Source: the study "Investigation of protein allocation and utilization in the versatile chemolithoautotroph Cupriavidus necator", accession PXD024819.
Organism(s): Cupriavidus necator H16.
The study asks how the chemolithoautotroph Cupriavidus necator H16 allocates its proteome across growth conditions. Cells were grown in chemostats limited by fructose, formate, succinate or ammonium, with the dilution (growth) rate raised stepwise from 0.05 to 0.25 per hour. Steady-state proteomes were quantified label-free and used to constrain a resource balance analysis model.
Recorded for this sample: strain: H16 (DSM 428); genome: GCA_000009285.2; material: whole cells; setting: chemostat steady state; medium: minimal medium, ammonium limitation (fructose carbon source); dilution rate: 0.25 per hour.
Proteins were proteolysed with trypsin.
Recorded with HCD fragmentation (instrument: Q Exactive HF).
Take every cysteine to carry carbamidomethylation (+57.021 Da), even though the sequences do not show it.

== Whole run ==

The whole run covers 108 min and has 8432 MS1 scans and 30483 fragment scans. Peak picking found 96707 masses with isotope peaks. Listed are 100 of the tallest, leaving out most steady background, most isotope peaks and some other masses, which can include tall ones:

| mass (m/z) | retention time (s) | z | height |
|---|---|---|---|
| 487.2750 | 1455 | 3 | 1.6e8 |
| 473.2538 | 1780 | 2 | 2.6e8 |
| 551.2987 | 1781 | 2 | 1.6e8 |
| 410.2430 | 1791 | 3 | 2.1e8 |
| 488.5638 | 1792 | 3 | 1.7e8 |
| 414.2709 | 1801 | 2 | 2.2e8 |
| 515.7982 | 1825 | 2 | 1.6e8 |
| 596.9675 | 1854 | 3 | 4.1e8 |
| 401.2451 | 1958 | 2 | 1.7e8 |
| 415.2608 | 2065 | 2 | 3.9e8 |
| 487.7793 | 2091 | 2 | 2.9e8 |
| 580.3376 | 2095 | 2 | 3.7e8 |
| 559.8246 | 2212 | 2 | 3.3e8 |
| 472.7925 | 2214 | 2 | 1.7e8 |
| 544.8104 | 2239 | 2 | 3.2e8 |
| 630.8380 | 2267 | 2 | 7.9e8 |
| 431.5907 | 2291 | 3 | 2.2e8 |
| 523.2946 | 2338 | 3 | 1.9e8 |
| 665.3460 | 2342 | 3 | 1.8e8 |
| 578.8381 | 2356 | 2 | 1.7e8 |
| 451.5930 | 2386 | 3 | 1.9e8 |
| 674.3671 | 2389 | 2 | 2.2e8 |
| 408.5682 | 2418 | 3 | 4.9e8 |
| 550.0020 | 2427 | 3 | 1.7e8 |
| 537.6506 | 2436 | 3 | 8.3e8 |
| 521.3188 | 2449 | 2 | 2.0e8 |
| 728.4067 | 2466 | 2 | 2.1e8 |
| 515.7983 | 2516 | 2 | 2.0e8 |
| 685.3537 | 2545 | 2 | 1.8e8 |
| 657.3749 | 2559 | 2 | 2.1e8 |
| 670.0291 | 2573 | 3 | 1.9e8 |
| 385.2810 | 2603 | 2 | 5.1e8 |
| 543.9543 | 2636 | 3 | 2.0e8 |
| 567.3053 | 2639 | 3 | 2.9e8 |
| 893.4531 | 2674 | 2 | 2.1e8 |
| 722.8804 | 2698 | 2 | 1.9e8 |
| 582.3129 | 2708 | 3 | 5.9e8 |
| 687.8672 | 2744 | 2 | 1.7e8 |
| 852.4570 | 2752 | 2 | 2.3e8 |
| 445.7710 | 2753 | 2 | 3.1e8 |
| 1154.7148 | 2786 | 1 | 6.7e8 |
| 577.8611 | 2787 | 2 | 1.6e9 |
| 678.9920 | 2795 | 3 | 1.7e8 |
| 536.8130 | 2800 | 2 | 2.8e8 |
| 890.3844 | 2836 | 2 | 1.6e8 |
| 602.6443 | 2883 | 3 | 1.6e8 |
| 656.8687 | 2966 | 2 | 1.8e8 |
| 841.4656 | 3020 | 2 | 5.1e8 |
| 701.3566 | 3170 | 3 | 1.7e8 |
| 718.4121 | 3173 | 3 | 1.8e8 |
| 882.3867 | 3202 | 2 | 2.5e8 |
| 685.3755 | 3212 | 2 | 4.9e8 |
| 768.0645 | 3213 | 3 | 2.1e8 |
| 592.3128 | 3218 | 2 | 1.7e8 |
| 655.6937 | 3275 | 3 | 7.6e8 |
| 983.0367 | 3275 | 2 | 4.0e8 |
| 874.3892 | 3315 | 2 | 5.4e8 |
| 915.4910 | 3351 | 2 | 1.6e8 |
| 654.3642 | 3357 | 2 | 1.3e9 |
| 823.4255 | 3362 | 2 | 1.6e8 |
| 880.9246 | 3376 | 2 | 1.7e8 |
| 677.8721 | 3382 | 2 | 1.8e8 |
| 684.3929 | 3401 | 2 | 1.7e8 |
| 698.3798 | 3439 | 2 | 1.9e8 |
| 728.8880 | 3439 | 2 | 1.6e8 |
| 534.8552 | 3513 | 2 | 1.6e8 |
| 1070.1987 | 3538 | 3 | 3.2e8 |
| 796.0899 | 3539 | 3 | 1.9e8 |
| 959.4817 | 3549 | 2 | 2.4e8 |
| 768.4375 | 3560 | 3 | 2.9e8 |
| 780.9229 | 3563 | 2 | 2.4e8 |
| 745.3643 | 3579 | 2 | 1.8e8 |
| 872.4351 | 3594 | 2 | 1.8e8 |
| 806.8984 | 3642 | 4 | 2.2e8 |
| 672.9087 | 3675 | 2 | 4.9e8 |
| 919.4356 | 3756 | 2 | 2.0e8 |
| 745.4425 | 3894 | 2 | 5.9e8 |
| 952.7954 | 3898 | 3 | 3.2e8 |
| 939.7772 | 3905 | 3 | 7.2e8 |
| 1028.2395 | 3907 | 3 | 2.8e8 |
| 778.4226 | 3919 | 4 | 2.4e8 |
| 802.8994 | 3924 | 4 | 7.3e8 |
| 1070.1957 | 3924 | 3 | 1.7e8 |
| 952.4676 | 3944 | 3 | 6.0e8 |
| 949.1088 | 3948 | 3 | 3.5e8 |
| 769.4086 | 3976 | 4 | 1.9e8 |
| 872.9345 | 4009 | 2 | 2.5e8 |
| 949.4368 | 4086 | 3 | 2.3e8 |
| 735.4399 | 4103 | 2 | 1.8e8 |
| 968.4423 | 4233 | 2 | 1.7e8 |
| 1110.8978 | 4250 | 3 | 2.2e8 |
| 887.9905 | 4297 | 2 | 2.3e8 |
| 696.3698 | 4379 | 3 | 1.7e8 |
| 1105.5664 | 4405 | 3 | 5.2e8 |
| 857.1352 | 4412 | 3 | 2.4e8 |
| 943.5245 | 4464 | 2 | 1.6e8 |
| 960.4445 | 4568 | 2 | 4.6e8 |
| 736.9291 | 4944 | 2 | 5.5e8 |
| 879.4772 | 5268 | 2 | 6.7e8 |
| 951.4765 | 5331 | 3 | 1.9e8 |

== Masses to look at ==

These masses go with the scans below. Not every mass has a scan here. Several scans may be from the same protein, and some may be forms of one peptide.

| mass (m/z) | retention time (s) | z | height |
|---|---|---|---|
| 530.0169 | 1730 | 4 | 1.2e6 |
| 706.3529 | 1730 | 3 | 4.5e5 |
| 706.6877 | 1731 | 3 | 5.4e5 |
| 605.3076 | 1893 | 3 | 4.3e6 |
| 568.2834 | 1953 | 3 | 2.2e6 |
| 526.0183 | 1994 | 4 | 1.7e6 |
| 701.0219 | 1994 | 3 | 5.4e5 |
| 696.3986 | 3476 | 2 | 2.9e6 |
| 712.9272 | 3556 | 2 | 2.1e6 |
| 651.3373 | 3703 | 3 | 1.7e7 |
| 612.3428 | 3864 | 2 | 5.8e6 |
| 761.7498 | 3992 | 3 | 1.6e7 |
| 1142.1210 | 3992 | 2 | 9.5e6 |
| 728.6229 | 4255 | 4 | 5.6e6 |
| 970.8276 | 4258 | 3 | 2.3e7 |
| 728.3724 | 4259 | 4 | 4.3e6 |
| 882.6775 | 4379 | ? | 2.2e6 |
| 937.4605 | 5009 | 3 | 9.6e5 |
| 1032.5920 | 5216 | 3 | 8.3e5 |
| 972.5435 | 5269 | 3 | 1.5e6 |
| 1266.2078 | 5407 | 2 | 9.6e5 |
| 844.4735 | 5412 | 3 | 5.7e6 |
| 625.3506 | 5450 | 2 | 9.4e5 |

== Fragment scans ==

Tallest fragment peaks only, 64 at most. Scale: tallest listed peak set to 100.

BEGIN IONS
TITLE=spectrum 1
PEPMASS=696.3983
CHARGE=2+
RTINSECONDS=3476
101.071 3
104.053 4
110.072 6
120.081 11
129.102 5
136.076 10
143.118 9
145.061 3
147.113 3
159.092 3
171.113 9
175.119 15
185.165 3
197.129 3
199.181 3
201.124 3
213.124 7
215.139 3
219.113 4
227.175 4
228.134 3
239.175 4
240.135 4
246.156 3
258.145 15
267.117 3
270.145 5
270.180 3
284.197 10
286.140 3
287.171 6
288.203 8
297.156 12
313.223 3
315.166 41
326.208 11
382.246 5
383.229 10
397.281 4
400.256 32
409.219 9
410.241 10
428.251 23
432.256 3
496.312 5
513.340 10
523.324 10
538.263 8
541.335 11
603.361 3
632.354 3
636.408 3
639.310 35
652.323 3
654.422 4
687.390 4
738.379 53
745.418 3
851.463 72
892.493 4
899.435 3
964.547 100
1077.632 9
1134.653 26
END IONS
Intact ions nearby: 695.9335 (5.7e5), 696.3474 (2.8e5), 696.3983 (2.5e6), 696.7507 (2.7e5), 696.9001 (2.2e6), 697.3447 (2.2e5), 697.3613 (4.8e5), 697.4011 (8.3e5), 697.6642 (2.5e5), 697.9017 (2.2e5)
Assigned peaks:
175.119: y1
246.156: y2
409.219: y3
538.263: y4
639.310: y5
738.379: y6
851.463: y7
964.547: y8
1077.632: y9
1134.653: y10
145.061: b2
258.145: b3
315.166: b4
428.251: b5
541.335: b6
654.422: b7
240.135: b3-H2O
297.156: b4-H2O
410.241: b5-H2O
523.324: b6-H2O
636.408: b7-H2O
287.171: a4
400.256: a5
513.340: a6
687.390: parent-H2O++
143.118: internal GL-CO
171.113: internal GL
199.181: internal IL-CO
201.124: internal VT
227.175: internal IL
228.134: internal GLG
284.197: internal LGI
397.281: internal LGIL
136.076: immonium Y
Sequence: SGLGILLVTEYAR
Reliability: firm
Next best: none close

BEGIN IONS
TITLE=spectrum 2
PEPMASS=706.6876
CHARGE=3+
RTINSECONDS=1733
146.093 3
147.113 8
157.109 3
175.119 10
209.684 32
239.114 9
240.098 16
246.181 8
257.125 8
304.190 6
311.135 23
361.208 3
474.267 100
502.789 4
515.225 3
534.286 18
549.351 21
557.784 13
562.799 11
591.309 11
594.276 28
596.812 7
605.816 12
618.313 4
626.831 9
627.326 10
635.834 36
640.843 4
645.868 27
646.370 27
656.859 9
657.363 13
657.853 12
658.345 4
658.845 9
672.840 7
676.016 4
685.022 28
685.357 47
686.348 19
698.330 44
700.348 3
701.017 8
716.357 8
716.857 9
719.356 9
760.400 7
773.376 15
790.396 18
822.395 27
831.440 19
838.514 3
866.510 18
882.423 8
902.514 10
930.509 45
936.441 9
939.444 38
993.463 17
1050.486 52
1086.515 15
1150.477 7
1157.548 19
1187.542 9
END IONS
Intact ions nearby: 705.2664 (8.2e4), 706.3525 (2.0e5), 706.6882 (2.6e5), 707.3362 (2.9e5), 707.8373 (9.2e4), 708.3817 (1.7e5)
Assigned peaks:
175.119: y1
474.267: y4
686.348: y6
773.376: y7
936.441: y8
993.463: y9
1050.486: y10
1187.542: y11
594.276: y11++
760.400: b6
831.440: b7
930.509: b8
534.286: b9++
562.799: b10++
591.309: b11++
672.840: b12++
716.357: b13++
822.395: b15++
157.109: y1-H2O
866.510: b8-CH4SO
902.514: a8
685.022: parent-CH4SO+++
700.348: parent-H2O+++
685.357: parent-CH4SO+++ M+1
716.857: b13++ M+1
Sequence: M[Oxidation]RLETLAVHGGYSPDPTTR isolated at M+1
Reliability: firm
Next best: none close

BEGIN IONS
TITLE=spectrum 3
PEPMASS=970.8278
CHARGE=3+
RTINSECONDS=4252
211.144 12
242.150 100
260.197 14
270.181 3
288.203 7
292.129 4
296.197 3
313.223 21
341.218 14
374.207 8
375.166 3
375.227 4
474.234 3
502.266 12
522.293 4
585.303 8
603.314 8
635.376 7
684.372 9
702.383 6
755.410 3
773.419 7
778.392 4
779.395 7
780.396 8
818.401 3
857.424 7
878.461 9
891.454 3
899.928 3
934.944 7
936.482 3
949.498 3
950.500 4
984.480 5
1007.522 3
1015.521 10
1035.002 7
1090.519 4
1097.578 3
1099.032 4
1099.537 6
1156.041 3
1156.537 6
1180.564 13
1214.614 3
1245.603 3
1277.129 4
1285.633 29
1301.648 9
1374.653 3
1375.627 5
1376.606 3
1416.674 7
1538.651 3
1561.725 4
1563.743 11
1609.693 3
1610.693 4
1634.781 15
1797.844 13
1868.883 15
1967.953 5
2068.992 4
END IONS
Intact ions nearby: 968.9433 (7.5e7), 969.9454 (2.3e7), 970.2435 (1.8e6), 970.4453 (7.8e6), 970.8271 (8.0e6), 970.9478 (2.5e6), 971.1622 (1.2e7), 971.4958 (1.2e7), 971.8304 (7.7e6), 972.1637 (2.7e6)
Assigned peaks:
260.197: y2
375.227: y3
522.293: y4
635.376: y5
878.461: y8
1015.521: y9
1214.614: y11
1301.648: y12
1416.674: y13
1563.743: y14
1634.781: y15
1797.844: y16
1868.883: y17
934.944: y17++
1967.953: y18
984.480: y18++
2068.992: y19
1035.002: y19++
1099.032: y20++
1180.564: y21++
1285.633: y23++
242.150: b3
341.218: b4
1090.519: y20-NH3++
1277.129: y23-NH3++
313.223: a4
211.144: internal PI
270.181: internal VAV
292.129: internal YQ
374.207: internal PIY
502.266: internal PIYQ
603.314: internal PIYQT
702.383: internal PIYQTV
1099.537: y20++ M+1
Sequence: AVAVPIYQTVAYAFDSAQHGADLFDLK
Reliability: firm
Next best: none close

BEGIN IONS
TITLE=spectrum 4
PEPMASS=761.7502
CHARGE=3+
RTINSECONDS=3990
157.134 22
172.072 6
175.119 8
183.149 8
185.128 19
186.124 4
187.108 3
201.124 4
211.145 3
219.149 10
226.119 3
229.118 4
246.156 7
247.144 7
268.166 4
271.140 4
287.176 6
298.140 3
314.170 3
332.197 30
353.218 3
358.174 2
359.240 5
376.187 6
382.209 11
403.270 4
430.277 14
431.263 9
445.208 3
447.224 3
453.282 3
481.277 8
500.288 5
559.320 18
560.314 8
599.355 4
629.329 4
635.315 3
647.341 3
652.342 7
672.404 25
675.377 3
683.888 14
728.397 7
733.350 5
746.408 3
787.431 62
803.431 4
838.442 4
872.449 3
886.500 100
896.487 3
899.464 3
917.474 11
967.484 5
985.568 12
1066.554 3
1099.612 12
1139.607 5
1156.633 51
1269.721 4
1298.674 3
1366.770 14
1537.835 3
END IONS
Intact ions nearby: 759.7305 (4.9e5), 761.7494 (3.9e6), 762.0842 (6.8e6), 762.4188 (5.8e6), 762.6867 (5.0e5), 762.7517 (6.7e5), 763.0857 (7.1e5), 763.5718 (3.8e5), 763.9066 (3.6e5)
Assigned peaks:
175.119: y1
246.156: y2
359.240: y3
430.277: y4
559.320: y5
672.404: y6
787.431: y7
886.500: y8
985.568: y9
1099.612: y10
1156.633: y11
1269.721: y12
1366.770: y13
683.888: y13++
1537.835: y15
185.128: b2
332.197: b3
431.263: b4
560.314: b5
647.341: b6
746.408: b7
803.431: b8
917.474: b9
1298.674: b13
1139.607: y11-NH3
675.377: y13-NH3++
629.329: b6-H2O
728.397: b7-H2O
899.464: b9-H2O
157.134: a2
403.270: a4
172.072: internal GN
183.149: internal PL-CO
187.108: internal SV
201.124: internal VE-CO
211.145: internal PL
219.149: internal FV-CO
229.118: internal VE
247.144: internal FV
268.166: internal PLG
271.140: internal VGN
314.170: internal VVD
358.174: internal SVGN
376.187: internal FVE
382.209: internal GNPL
481.277: internal PLGNV
Sequence: AIFVESVGNPLGNVVDIEAIAR
Reliability: firm
Next best: none close

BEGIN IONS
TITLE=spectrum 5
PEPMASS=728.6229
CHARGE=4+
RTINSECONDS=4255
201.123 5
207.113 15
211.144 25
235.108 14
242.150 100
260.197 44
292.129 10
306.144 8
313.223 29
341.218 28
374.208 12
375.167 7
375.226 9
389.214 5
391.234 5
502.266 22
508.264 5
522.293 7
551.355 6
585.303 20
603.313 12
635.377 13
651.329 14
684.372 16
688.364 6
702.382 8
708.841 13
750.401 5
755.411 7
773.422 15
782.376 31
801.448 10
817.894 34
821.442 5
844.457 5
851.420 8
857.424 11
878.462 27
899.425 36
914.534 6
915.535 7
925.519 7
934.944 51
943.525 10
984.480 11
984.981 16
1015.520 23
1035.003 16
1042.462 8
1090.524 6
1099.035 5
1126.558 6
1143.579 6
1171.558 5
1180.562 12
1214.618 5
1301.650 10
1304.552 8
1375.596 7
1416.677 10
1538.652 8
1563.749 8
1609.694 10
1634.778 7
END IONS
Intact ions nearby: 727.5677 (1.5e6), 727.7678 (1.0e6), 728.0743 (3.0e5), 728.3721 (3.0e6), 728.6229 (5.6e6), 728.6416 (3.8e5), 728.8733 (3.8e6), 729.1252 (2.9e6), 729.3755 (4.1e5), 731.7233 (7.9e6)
Assigned peaks:
260.197: y2
375.226: y3
522.293: y4
635.377: y5
750.401: y6
821.442: y7
878.462: y8
1015.520: y9
508.264: y9++
1143.579: y10
1214.618: y11
1301.650: y12
651.329: y12++
1416.677: y13
708.841: y13++
1563.749: y14
782.376: y14++
1634.778: y15
817.894: y15++
899.425: y16++
934.944: y17++
984.480: y18++
1035.003: y19++
1099.035: y20++
1180.562: y21++
857.424: y23+++
242.150: b3
341.218: b4
551.355: b6
943.525: b9
1126.558: y10-NH3
1090.524: y20-NH3++
1171.558: y21-H2O++
925.519: b9-H2O
313.223: a4
915.535: a9
201.123: internal TV
207.113: internal AY-CO
211.144: internal PI
235.108: internal AY
292.129: internal YQ
306.144: internal AYA
374.208: internal PIY
502.266: internal PIYQ
603.313: internal PIYQT
702.382: internal PIYQTV
984.981: y18++ M+1
Sequence: AVAVPIYQTVAYAFDSAQHGADLFDLK isolated at M+1
Reliability: firm
Next best: none close

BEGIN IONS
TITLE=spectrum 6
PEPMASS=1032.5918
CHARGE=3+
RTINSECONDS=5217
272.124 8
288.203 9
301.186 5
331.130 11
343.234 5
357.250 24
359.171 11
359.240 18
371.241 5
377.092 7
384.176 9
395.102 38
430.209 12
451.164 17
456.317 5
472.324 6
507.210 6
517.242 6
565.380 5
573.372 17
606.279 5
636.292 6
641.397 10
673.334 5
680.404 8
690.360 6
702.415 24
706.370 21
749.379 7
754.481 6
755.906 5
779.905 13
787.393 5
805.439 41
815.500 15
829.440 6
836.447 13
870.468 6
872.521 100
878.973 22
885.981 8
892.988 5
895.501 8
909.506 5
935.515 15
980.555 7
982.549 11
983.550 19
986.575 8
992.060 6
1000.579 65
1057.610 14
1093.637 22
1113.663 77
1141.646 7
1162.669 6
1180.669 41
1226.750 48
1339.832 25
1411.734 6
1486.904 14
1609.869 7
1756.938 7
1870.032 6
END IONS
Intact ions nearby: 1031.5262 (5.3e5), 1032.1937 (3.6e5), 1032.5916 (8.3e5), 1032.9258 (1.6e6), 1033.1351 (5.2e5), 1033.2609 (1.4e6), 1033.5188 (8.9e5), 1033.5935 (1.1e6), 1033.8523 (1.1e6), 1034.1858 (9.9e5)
Assigned peaks:
288.203: y2
359.240: y3
472.324: y4
573.372: y5
702.415: y6
815.500: y7
872.521: y8
1000.579: y9
1113.663: y10
1226.750: y11
1339.832: y12
1486.904: y13
565.380: b5
680.404: b6
980.555: b10
1093.637: b11
1180.669: b12
1609.869: b16
805.439: b16++
1756.938: b17
878.973: b17++
1870.032: b18
935.515: b18++
992.060: b19++
983.550: y9-NH3
1162.669: b12-H2O
870.468: b17-NH3++
359.171: internal PFN
430.209: internal PFNA
690.360: internal PFNAFL
Sequence: VVPLRN[Deamidated]TGAALSPFNAFLILQGIETLALR
Reliability: good
Next best: none close

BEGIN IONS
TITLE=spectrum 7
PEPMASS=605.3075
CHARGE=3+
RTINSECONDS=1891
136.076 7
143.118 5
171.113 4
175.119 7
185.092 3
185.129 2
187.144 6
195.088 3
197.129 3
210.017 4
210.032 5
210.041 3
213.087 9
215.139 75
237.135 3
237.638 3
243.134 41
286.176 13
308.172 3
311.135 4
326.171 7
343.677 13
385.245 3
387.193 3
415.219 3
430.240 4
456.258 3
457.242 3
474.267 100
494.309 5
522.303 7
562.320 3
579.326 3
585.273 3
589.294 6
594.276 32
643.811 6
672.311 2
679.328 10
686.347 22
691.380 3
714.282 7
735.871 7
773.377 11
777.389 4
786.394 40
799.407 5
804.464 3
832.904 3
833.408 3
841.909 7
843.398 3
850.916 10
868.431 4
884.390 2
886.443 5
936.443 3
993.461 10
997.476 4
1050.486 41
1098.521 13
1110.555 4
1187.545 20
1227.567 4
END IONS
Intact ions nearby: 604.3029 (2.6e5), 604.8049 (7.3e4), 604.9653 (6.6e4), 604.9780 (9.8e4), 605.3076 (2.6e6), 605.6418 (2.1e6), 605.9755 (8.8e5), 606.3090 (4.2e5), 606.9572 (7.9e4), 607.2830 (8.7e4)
Assigned peaks:
175.119: y1
474.267: y4
237.638: y4++
589.294: y5
686.347: y6
343.677: y6++
773.377: y7
387.193: y7++
936.443: y8
993.461: y9
1050.486: y10
1187.545: y11
594.276: y11++
643.811: y12++
679.328: y13++
735.871: y14++
786.394: y15++
850.916: y16++
243.134: b2
456.258: y4-H2O
457.242: y4-NH3
585.273: y11-H2O++
777.389: y15-H2O++
841.909: y16-H2O++
326.171: b3-H2O
1110.555: b11-H2O
215.139: a2
143.118: internal AV-CO
171.113: internal AV
185.092: internal SP
185.129: internal LA
195.088: internal HG
213.087: internal PD
237.135: internal VH
286.176: internal TLA
308.172: internal AVH
385.245: internal TLAV
415.219: internal ETLA
136.076: immonium Y
Sequence: LETLAVHGGYSPDPTTR
Reliability: firm
Next best: none close

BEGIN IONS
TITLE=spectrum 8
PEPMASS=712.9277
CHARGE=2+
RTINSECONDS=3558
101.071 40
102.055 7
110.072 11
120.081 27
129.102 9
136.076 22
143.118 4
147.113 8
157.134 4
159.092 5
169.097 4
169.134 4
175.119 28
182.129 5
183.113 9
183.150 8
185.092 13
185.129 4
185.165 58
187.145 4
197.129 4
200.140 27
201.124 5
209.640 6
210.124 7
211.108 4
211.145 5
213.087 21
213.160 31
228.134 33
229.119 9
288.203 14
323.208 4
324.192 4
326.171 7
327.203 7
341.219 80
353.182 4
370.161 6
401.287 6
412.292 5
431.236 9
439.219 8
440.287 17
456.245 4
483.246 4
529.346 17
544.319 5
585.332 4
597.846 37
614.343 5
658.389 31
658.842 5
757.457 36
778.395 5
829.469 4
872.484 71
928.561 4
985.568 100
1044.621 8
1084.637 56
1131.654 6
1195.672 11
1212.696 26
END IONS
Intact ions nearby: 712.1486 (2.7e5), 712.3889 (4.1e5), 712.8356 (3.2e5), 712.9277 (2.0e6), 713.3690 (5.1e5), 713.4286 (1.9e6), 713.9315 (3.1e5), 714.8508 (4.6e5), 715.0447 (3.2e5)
Assigned peaks:
175.119: y1
288.203: y2
401.287: y3
529.346: y4
658.389: y5
757.457: y6
872.484: y7
985.568: y8
1084.637: y9
1212.696: y10
213.160: b2
341.219: b3
440.287: b4
1195.672: y10-NH3
597.846: y10-H2O++
323.208: b3-H2O
324.192: b3-NH3
185.165: a2
412.292: a4
200.140: internal VQ-CO
201.124: internal LD-CO
228.134: internal VQ
229.119: internal LD
327.203: internal VQV
456.245: internal QVLD
101.071: immonium Q
102.055: immonium E
Sequence: LVQVLDVEQILR
Reliability: firm
Next best: none close

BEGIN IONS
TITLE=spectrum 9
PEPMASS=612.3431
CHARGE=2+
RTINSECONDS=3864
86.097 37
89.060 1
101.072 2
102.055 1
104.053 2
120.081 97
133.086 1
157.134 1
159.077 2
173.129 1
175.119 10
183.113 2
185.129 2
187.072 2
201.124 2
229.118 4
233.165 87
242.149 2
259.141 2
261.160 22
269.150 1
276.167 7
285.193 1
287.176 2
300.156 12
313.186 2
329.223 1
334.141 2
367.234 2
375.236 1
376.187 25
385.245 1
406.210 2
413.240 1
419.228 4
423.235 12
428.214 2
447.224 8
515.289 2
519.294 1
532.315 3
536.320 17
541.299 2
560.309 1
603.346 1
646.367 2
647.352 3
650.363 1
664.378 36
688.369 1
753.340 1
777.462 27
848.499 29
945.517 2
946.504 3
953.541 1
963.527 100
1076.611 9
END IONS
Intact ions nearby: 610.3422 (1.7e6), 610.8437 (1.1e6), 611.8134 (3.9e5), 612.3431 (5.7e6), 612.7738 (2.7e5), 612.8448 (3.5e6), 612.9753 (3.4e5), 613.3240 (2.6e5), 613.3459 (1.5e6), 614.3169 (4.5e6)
Assigned peaks:
175.119: y1
276.167: y2
423.235: y3
536.320: y4
664.378: y5
777.462: y6
848.499: y7
963.527: y8
1076.611: y9
261.160: b2
376.187: b3
447.224: b4
560.309: b5
688.369: b6
259.141: y2-NH3
406.210: y3-NH3
519.294: y4-NH3
646.367: y5-H2O
647.352: y5-NH3
945.517: y8-H2O
946.504: y8-NH3
233.165: a2
419.228: a4
532.315: a5
157.134: internal AL-CO
159.077: internal DA-CO
185.129: internal AL
187.072: internal DA
201.124: internal LD-CO
229.118: internal LD
242.149: internal LQ
300.156: internal LDA
313.186: internal ALQ
413.240: internal LDAL
428.214: internal DALQ
86.097: immonium L/I
101.072: immonium Q
120.081: immonium F
Sequence: FLDALQLFTR
Reliability: firm
Next best: none close

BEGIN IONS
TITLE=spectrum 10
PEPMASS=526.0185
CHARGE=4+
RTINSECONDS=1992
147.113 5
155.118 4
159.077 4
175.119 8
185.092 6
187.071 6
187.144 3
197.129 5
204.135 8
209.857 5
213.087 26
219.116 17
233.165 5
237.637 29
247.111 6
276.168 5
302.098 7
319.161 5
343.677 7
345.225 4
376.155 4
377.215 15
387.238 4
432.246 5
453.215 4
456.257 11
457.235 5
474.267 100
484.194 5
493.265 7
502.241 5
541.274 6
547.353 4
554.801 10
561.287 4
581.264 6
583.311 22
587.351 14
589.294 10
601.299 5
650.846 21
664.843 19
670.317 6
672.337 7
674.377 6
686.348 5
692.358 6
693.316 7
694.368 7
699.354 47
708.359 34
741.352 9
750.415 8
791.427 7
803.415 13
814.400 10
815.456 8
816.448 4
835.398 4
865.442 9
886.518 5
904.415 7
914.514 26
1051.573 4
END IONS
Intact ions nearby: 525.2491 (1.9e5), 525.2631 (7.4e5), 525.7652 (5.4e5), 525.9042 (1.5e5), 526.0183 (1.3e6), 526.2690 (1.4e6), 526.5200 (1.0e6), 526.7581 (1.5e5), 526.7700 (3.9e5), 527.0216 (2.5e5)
Relative to scan 7, this peptide measures about 287.14 Da heavier. Shared peaks include that scan's y1, y4, y4++, y5, y6 and y6++.
Assigned peaks:
175.119: y1
276.168: y2
377.215: y3
474.267: y4
237.637: y4++
589.294: y5
686.348: y6
343.677: y6++
914.514: b8
1051.573: b9
554.801: b10++
583.311: b11++
664.843: b12++
708.359: b13++
814.400: b15++
456.257: y4-H2O
699.354: b13-H2O++
886.518: a8
185.092: internal SP
213.087: internal PD
Sequence: MRLETLAVHGGYSPDPTTR
Reliability: firm
Next best: none close

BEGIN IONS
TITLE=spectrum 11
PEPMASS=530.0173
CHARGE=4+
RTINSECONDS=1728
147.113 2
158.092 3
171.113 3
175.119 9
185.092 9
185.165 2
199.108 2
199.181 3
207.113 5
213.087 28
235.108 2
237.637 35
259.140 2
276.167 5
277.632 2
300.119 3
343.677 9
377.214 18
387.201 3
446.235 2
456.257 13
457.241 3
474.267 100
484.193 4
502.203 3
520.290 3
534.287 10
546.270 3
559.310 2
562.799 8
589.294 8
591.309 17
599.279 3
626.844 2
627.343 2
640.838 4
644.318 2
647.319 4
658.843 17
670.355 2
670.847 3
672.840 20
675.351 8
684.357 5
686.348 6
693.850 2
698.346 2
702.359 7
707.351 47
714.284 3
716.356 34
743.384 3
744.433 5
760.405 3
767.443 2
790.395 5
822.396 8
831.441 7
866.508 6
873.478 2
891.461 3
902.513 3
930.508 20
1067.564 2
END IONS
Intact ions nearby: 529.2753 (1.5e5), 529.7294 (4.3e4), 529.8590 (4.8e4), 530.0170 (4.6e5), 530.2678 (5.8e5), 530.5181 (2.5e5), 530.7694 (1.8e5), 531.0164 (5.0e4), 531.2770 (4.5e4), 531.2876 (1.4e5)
Compared with scan 10, the neutral mass is about 16.00 Da heavier. The peaks in common include scan 10's y1, y2, y3, y4, y4++, y5, y6 and y6++. Moved by the same mass, divided by the ion's charge: scan 10's b8 to 930.508, b9 to 1067.564, b10++ to 562.799, b11++ to 591.309, b12++ to 672.840.
Assigned peaks:
175.119: y1
276.167: y2
377.214: y3
474.267: y4
237.637: y4++
589.294: y5
686.348: y6
343.677: y6++
546.270: b4
647.319: b5
760.405: b6
831.441: b7
930.508: b8
1067.564: b9
534.287: b9++
562.799: b10++
591.309: b11++
672.840: b12++
716.356: b13++
822.396: b15++
158.092: y1-NH3
259.140: y2-NH3
456.257: y4-H2O
457.241: y4-NH3
767.443: b7-CH4SO
866.508: b8-CH4SO
707.351: b13-H2O++
902.513: a8
171.113: internal AV
185.092: internal SP
199.108: internal PT
213.087: internal PD
300.119: internal SPD
Sequence: M[Oxidation]RLETLAVHGGYSPDPTTR
Reliability: firm
Next best: none close

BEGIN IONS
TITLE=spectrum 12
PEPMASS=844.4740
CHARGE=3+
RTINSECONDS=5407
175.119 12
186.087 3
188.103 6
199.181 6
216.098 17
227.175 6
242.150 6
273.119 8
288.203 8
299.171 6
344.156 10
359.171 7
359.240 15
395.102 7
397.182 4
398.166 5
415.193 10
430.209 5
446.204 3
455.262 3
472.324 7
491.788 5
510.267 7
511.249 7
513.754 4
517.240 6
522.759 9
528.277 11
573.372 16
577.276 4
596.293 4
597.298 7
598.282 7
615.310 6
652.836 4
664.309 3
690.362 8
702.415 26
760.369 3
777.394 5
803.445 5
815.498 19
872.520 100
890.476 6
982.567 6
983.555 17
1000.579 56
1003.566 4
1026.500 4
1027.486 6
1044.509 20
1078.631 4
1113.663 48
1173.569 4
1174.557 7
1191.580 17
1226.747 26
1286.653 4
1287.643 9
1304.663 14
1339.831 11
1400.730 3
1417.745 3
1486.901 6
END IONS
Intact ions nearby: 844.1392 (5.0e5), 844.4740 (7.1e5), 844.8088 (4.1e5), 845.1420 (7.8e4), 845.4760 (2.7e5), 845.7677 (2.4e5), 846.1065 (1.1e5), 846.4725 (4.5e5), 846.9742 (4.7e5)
Assigned peaks:
175.119: y1
288.203: y2
359.240: y3
472.324: y4
573.372: y5
702.415: y6
815.498: y7
872.520: y8
1000.579: y9
1113.663: y10
1226.747: y11
1339.831: y12
1486.901: y13
216.098: b2
273.119: b3
344.156: b4
415.193: b5
528.277: b6
615.310: b7
1044.509: b11
1191.580: b12
1304.663: b13
1417.745: b14
982.567: y9-H2O
983.555: y9-NH3
491.788: y9-H2O++
397.182: b5-H2O
398.166: b5-NH3
510.267: b6-H2O
511.249: b6-NH3
597.298: b7-H2O
598.282: b7-NH3
1026.500: b11-H2O
1027.486: b11-NH3
1173.569: b12-H2O
1174.557: b12-NH3
1286.653: b13-H2O
1287.643: b13-NH3
1400.730: b14-NH3
188.103: a2
186.087: internal NA
199.181: internal LI-CO
227.175: internal LI
242.150: internal LQ
299.171: internal LQG
359.171: internal PFN
430.209: internal PFNA
446.204: internal SPFN
577.276: internal PFNAF
690.362: internal PFNAFL
Sequence: NTGAALSPFNAFLILQGIETLALR isolated at M+1
Reliability: firm
Next best: none close

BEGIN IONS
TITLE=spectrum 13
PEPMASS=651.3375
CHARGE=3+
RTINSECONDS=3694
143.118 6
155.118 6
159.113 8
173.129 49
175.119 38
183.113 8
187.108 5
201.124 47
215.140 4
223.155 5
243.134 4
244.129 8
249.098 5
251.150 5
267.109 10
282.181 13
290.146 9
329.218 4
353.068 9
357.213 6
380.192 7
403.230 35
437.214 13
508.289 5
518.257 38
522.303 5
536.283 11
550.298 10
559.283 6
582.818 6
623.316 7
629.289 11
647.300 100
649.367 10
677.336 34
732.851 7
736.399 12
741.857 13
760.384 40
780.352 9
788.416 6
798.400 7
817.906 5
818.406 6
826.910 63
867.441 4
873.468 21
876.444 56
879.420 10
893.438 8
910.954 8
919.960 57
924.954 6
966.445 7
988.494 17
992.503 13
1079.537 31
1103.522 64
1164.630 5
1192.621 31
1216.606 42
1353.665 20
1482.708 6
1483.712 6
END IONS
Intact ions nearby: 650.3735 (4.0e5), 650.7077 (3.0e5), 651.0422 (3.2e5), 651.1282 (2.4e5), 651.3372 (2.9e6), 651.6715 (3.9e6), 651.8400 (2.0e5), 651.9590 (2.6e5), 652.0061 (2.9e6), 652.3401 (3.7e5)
Assigned peaks:
175.119: y1
290.146: y2
403.230: y3
518.257: y4
647.300: y5
760.384: y6
873.468: y7
988.494: y8
1103.522: y9
1216.606: y10
1353.665: y11
677.336: y11++
1482.708: y12
741.857: y12++
798.400: y13++
826.910: y14++
876.444: y15++
919.960: y16++
201.124: b2
357.213: b4
736.399: b7
1079.537: b10
1192.621: b11
629.289: y5-H2O
732.851: y12-H2O++
817.906: y14-H2O++
867.441: y15-H2O++
910.954: y16-H2O++
183.113: b2-H2O
282.181: b3-H2O
173.129: a2
329.218: a4
1164.630: a11
159.113: internal SV-CO
187.108: internal SV
215.140: internal IE-CO
223.155: internal HI-CO
243.134: internal IE
244.129: internal SVG
249.098: internal EH-H2O
251.150: internal HI
267.109: internal EH
380.192: internal IEH
437.214: internal GIEH
818.406: y14-H2O++ M+1
1483.712: y12 M+1
Sequence: LSVGIEHIDDLIEDLDR
Reliability: firm
Next best: none close

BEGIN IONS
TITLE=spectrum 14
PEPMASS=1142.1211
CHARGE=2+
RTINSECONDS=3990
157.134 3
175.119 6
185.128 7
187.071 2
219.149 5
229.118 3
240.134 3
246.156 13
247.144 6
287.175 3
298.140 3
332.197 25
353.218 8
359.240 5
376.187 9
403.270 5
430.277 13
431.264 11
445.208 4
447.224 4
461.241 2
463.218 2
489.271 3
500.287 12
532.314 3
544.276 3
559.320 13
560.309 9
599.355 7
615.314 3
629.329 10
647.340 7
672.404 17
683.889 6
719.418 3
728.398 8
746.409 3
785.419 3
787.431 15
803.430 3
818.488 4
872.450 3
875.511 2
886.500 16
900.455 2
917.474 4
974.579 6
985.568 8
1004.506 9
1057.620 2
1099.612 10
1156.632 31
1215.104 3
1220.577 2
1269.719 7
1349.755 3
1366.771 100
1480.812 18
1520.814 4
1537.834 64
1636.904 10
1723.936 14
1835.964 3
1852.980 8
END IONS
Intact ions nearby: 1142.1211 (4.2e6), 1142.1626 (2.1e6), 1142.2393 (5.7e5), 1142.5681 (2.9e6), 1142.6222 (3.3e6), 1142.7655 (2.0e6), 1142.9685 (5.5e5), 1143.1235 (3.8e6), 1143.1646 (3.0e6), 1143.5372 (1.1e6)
The same neutral mass as scan 4, in a different charge state and at about the same time. Recurring here: scan 4's y8, y9, y10, y11, y12, y13, y13++ and y15.
Assigned peaks:
175.119: y1
246.156: y2
359.240: y3
430.277: y4
559.320: y5
672.404: y6
787.431: y7
886.500: y8
985.568: y9
1099.612: y10
1156.632: y11
1269.719: y12
1366.771: y13
683.889: y13++
1480.812: y14
1537.834: y15
1636.904: y16
1723.936: y17
1852.980: y18
185.128: b2
332.197: b3
431.264: b4
560.309: b5
647.340: b6
746.409: b7
803.430: b8
917.474: b9
1349.755: y13-NH3
1520.814: y15-NH3
629.329: b6-H2O
728.398: b7-H2O
785.419: b8-H2O
900.455: b9-NH3
1835.964: b18-H2O
157.134: a2
403.270: a4
532.314: a5
219.149: internal FV-CO
229.118: internal VE
247.144: internal FV
376.187: internal FVE
463.218: internal FVES
489.271: internal IFVE
Sequence: AIFVESVGNPLGNVVDIEAIAR
Reliability: firm
Next best: none close

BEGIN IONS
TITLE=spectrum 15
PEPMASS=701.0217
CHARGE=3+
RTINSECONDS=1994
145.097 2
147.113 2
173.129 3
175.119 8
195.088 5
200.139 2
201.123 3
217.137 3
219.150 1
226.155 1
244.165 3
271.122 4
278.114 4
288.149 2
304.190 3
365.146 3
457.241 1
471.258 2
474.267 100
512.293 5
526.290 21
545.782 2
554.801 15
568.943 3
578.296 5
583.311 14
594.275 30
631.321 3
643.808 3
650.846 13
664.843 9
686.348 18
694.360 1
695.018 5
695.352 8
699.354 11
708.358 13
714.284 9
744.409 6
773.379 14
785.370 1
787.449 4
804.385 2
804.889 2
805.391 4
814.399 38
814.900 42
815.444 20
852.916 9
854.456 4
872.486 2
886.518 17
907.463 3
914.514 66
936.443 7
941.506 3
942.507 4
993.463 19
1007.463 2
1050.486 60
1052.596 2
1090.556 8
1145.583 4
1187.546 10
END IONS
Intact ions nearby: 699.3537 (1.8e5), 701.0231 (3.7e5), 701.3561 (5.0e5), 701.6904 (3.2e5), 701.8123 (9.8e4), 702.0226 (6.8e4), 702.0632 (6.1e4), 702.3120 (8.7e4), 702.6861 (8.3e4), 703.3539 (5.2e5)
Same neutral mass as scan 10, at another charge and at about the same time. Recurring here: scan 10's b10++, b11++, b12++, b13++, b15++, y1, y4 and y6.
Assigned peaks:
175.119: y1
474.267: y4
686.348: y6
773.379: y7
936.443: y8
993.463: y9
1050.486: y10
1187.546: y11
594.275: y11++
643.808: y12++
907.463: y17++
288.149: b2
631.321: b5
744.409: b6
815.444: b7
914.514: b8
526.290: b9++
554.801: b10++
583.311: b11++
664.843: b12++
708.358: b13++
814.399: b15++
457.241: y4-NH3
271.122: b2-NH3
699.354: b13-H2O++
805.391: b15-H2O++
787.449: a7
886.518: a8
695.018: parent-H2O+++
695.352: parent-NH3+++
195.088: internal HG
278.114: internal GGY
365.146: internal GGYS
814.900: b15++ M+1
Sequence: MRLETLAVHGGYSPDPTTR
Reliability: firm
Next best: none close

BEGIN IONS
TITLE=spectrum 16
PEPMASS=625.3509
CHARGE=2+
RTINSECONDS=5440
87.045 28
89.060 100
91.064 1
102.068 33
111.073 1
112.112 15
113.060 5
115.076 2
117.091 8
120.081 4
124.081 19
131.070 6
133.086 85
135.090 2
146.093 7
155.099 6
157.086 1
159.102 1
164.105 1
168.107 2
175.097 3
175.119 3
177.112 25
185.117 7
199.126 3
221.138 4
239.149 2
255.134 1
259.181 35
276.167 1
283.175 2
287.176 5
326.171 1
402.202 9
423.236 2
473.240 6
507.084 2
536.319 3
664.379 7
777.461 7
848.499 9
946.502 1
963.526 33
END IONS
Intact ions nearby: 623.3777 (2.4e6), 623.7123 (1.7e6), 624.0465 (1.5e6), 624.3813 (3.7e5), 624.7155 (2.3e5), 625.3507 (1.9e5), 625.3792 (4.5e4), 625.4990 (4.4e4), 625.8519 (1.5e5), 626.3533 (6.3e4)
Relative to scan 9, this peptide measures about 26.02 Da heavier. The peaks in common include that scan's y1, y2, y3, y4, y5, y6, y7 and y8. Shifted by that mass: that scan's b2 to 287.176, b3 to 402.202, b4 to 473.240.
Assigned peaks:
175.119: y1
276.167: y2
423.236: y3
536.319: y4
664.379: y5
777.461: y6
848.499: y7
963.526: y8
287.176: b2
402.202: b3
473.240: b4
946.502: y8-NH3
259.181: a2
120.081: immonium F
Sequence: [Delta:H(2)C(2)]-FLDALQLFTR
Reliability: good
Next best: none close

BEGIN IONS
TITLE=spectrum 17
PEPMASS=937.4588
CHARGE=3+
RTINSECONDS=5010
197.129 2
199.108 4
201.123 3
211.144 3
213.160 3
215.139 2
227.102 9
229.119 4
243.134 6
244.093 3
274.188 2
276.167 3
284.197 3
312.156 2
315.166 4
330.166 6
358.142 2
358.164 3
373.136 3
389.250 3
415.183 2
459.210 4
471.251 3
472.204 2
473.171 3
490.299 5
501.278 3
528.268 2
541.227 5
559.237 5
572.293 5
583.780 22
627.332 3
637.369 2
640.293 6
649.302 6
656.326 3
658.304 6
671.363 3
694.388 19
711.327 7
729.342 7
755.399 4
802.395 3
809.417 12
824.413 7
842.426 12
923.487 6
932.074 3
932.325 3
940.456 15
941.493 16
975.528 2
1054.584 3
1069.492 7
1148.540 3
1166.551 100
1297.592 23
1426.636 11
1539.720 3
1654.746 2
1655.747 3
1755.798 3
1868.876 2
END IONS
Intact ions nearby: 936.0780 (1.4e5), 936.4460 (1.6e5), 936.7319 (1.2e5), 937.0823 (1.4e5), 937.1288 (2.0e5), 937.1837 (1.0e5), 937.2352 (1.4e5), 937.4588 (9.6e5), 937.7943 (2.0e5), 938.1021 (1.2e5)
Assigned peaks:
276.167: y2
389.250: y3
490.299: y4
637.369: y5
694.388: y6
809.417: y7
940.456: y8
1069.492: y9
1166.551: y10
583.780: y10++
1297.592: y11
649.302: y11++
1426.636: y12
1539.720: y13
1654.746: y14
1755.798: y15
1868.876: y16
315.166: b3
559.237: b5
658.304: b6
729.342: b7
842.426: b8
941.493: b9
1054.584: b10
1148.540: y10-H2O
541.227: b5-H2O
640.293: b6-H2O
711.327: b7-H2O
824.413: b8-H2O
923.487: b9-H2O
197.129: internal LT-H2O
199.108: internal PE-CO
201.123: internal EV-CO
213.160: internal LV
215.139: internal LT
227.102: internal PE
229.119: internal EV
243.134: internal LE
244.093: internal QD
284.197: internal VAL
312.156: internal LTD-H2O
330.166: internal LTD
358.142: internal EMP
358.164: internal DLE
373.136: internal QDE
415.183: internal DEVA
459.210: internal TDLE
472.204: internal VQDE
473.171: internal PEMD
1655.747: y14 M+1
Sequence: SVQDEVALVLTDLEMPEMDGFTLTR isolated at M+1
Reliability: firm
Next best: none close

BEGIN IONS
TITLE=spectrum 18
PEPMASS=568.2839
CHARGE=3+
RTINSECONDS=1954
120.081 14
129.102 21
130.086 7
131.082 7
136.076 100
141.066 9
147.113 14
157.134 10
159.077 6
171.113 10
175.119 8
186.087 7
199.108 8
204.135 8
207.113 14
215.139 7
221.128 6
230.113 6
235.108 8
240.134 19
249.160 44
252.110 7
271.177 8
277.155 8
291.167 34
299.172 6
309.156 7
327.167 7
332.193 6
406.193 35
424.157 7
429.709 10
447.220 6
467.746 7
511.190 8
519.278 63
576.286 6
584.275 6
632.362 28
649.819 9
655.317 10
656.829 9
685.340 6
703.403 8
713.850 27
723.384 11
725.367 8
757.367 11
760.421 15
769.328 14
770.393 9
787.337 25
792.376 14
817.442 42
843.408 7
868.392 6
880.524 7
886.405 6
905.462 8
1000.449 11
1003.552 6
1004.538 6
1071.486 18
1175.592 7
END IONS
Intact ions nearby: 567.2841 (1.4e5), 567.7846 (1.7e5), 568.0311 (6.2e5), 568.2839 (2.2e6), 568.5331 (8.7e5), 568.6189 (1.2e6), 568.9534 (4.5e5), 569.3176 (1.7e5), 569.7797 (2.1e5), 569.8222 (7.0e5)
Assigned peaks:
147.113: y1
204.135: y2
291.167: y3
406.193: y4
519.278: y5
632.362: y6
703.403: y7
760.421: y8
817.442: y9
1003.552: y11
1175.592: y13
656.829: y14++
685.340: y15++
713.850: y16++
770.393: y17++
277.155: b2
787.337: b8
886.405: b9
1000.449: b11
1071.486: b12
129.102: y1-H2O
130.086: y1-NH3
769.328: b8-H2O
868.392: b9-H2O
584.275: b13-NH3++
249.160: a2
171.113: internal LG
186.087: internal GGA
252.110: internal GGH
299.172: internal GGAI
136.076: immonium Y
Sequence: YLGGHGN[Deamidated]SVGGAIIDSGK
Reliability: good
Next best: none close

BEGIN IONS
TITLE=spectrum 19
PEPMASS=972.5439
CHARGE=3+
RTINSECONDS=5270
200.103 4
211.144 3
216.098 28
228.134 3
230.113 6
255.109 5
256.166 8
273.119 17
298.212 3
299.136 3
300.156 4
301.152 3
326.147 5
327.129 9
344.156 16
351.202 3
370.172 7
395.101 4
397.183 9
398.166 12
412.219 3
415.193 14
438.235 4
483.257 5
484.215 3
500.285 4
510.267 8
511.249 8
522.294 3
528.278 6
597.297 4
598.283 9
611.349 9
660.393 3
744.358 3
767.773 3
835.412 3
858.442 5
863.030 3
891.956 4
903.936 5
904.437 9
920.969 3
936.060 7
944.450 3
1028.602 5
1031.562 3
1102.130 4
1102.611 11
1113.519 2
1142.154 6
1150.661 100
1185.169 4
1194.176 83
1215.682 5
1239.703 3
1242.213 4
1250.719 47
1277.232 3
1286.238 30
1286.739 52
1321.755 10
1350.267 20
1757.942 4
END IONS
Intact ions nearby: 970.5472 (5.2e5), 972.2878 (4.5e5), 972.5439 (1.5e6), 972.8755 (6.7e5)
Assigned peaks:
936.060: y16++
1028.602: y18++
1102.130: y19++
1150.661: y20++
1194.176: y21++
1250.719: y22++
1286.238: y23++
1321.755: y24++
1350.267: y25++
216.098: b2
273.119: b3
344.156: b4
415.193: b5
528.278: b6
1239.703: y11-NH3
1142.154: y20-NH3++
1185.169: y21-H2O++
1242.213: y22-NH3++
1277.232: y23-H2O++
255.109: b3-H2O
326.147: b4-H2O
327.129: b4-NH3
397.183: b5-H2O
398.166: b5-NH3
510.267: b6-H2O
511.249: b6-NH3
597.297: b7-H2O
598.283: b7-NH3
500.285: a6
200.103: internal GAA
230.113: internal TGA
256.166: internal AAL
298.212: internal LAL
300.156: internal GIE
301.152: internal TGAA
1286.739: y23++ M+1
Sequence: NTGAALSPFNAFLILQGIETLALRLDR isolated at M+1
Reliability: good
Next best: none close

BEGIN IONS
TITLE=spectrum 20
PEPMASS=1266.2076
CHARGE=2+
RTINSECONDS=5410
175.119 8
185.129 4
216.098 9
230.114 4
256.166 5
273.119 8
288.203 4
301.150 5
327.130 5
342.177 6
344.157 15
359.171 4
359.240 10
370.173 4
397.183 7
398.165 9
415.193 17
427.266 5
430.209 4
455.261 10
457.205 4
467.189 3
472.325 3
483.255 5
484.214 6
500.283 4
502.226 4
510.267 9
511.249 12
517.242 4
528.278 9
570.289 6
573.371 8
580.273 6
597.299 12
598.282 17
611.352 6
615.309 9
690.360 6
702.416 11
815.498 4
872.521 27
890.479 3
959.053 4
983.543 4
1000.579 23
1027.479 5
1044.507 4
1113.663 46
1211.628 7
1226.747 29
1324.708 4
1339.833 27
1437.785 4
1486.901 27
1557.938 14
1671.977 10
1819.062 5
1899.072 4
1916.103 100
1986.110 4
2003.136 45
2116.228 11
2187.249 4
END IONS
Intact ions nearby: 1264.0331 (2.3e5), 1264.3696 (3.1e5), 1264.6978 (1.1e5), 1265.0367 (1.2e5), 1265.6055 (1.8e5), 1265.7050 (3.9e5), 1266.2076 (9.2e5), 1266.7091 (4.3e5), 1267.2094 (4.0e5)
Assigned peaks:
175.119: y1
288.203: y2
359.240: y3
472.325: y4
573.371: y5
702.416: y6
815.498: y7
872.521: y8
1000.579: y9
1113.663: y10
1226.747: y11
1339.833: y12
1486.901: y13
1557.938: y14
1671.977: y15
1819.062: y16
1916.103: y17
2003.136: y18
2116.228: y19
2187.249: y20
216.098: b2
273.119: b3
344.157: b4
415.193: b5
528.278: b6
615.309: b7
1044.507: b11
1899.072: y17-NH3
1986.110: y18-NH3
327.130: b4-NH3
397.183: b5-H2O
398.165: b5-NH3
510.267: b6-H2O
511.249: b6-NH3
597.299: b7-H2O
598.282: b7-NH3
1027.479: b11-NH3
500.283: a6
185.129: internal AL
230.114: internal TGA
256.166: internal AAL
301.150: internal TGAA
359.171: internal PFN
430.209: internal PFNA
690.360: internal PFNAFL
Sequence: NTGAALSPFNAFLILQGIETLALR isolated at M+1
Reliability: firm
Next best: none close

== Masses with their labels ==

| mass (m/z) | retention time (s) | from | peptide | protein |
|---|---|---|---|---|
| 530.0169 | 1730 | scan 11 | M[Oxidation]RLETLAVHGGYSPDPTTR | metY2 |
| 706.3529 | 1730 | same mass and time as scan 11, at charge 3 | M[Oxidation]RLETLAVHGGYSPDPTTR | metY2 |
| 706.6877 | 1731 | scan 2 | M[Oxidation]RLETLAVHGGYSPDPTTR isolated at M+1 | metY2 |
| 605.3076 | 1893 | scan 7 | LETLAVHGGYSPDPTTR | metY2 |
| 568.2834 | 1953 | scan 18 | YLGGHGN[Deamidated]SVGGAIIDSGK | metY2 |
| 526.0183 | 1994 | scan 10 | MRLETLAVHGGYSPDPTTR | metY2 |
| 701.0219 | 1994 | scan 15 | MRLETLAVHGGYSPDPTTR | metY2 |
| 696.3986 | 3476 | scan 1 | SGLGILLVTEYAR | cheV |
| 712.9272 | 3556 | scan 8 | LVQVLDVEQILR | cheV |
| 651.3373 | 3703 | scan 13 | LSVGIEHIDDLIEDLDR | metY2 |
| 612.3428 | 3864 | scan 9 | FLDALQLFTR | metY2 |
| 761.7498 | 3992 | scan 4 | AIFVESVGNPLGNVVDIEAIAR | metY2 |
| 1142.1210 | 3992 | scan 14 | AIFVESVGNPLGNVVDIEAIAR | metY2 |
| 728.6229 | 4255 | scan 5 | AVAVPIYQTVAYAFDSAQHGADLFDLK isolated at M+1 | metY2 |
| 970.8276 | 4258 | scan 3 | AVAVPIYQTVAYAFDSAQHGADLFDLK | metY2 |
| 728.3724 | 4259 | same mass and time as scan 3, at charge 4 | AVAVPIYQTVAYAFDSAQHGADLFDLK | metY2 |
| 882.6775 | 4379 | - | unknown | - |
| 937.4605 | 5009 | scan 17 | SVQDEVALVLTDLEMPEMDGFTLTR isolated at M+1 | cheV |
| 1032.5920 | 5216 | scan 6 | VVPLRN[Deamidated]TGAALSPFNAFLILQGIETLALR | metY2 |
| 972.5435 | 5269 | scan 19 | NTGAALSPFNAFLILQGIETLALRLDR isolated at M+1 | metY2 |
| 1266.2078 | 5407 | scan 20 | NTGAALSPFNAFLILQGIETLALR isolated at M+1 | metY2 |
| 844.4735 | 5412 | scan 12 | NTGAALSPFNAFLILQGIETLALR isolated at M+1 | metY2 |
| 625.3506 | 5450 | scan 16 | [Delta:H(2)C(2)]-FLDALQLFTR | metY2 |

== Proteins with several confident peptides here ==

- Scans 1, 8 and 17: 3 peptides of Chemotaxis signal transduction protein CheV (cheV, Q0JZ02). These scans cover residues 91-103, 155-166 and 243-267 of its 322 residues.
- Scans 2, 3, 4, 5, 6, 7, 9, 10, 11, 12, 13, 14, 15, 16, 18, 19 and 20: 10 peptides of Aminotransferase class I/II-fold pyridoxal phosphate-dependent enzyme (metY2, Q0JZ13). These scans cover residues 1-46, 146-167, 205-222, 262-293, 355-364 and 403-419 of its 424 residues.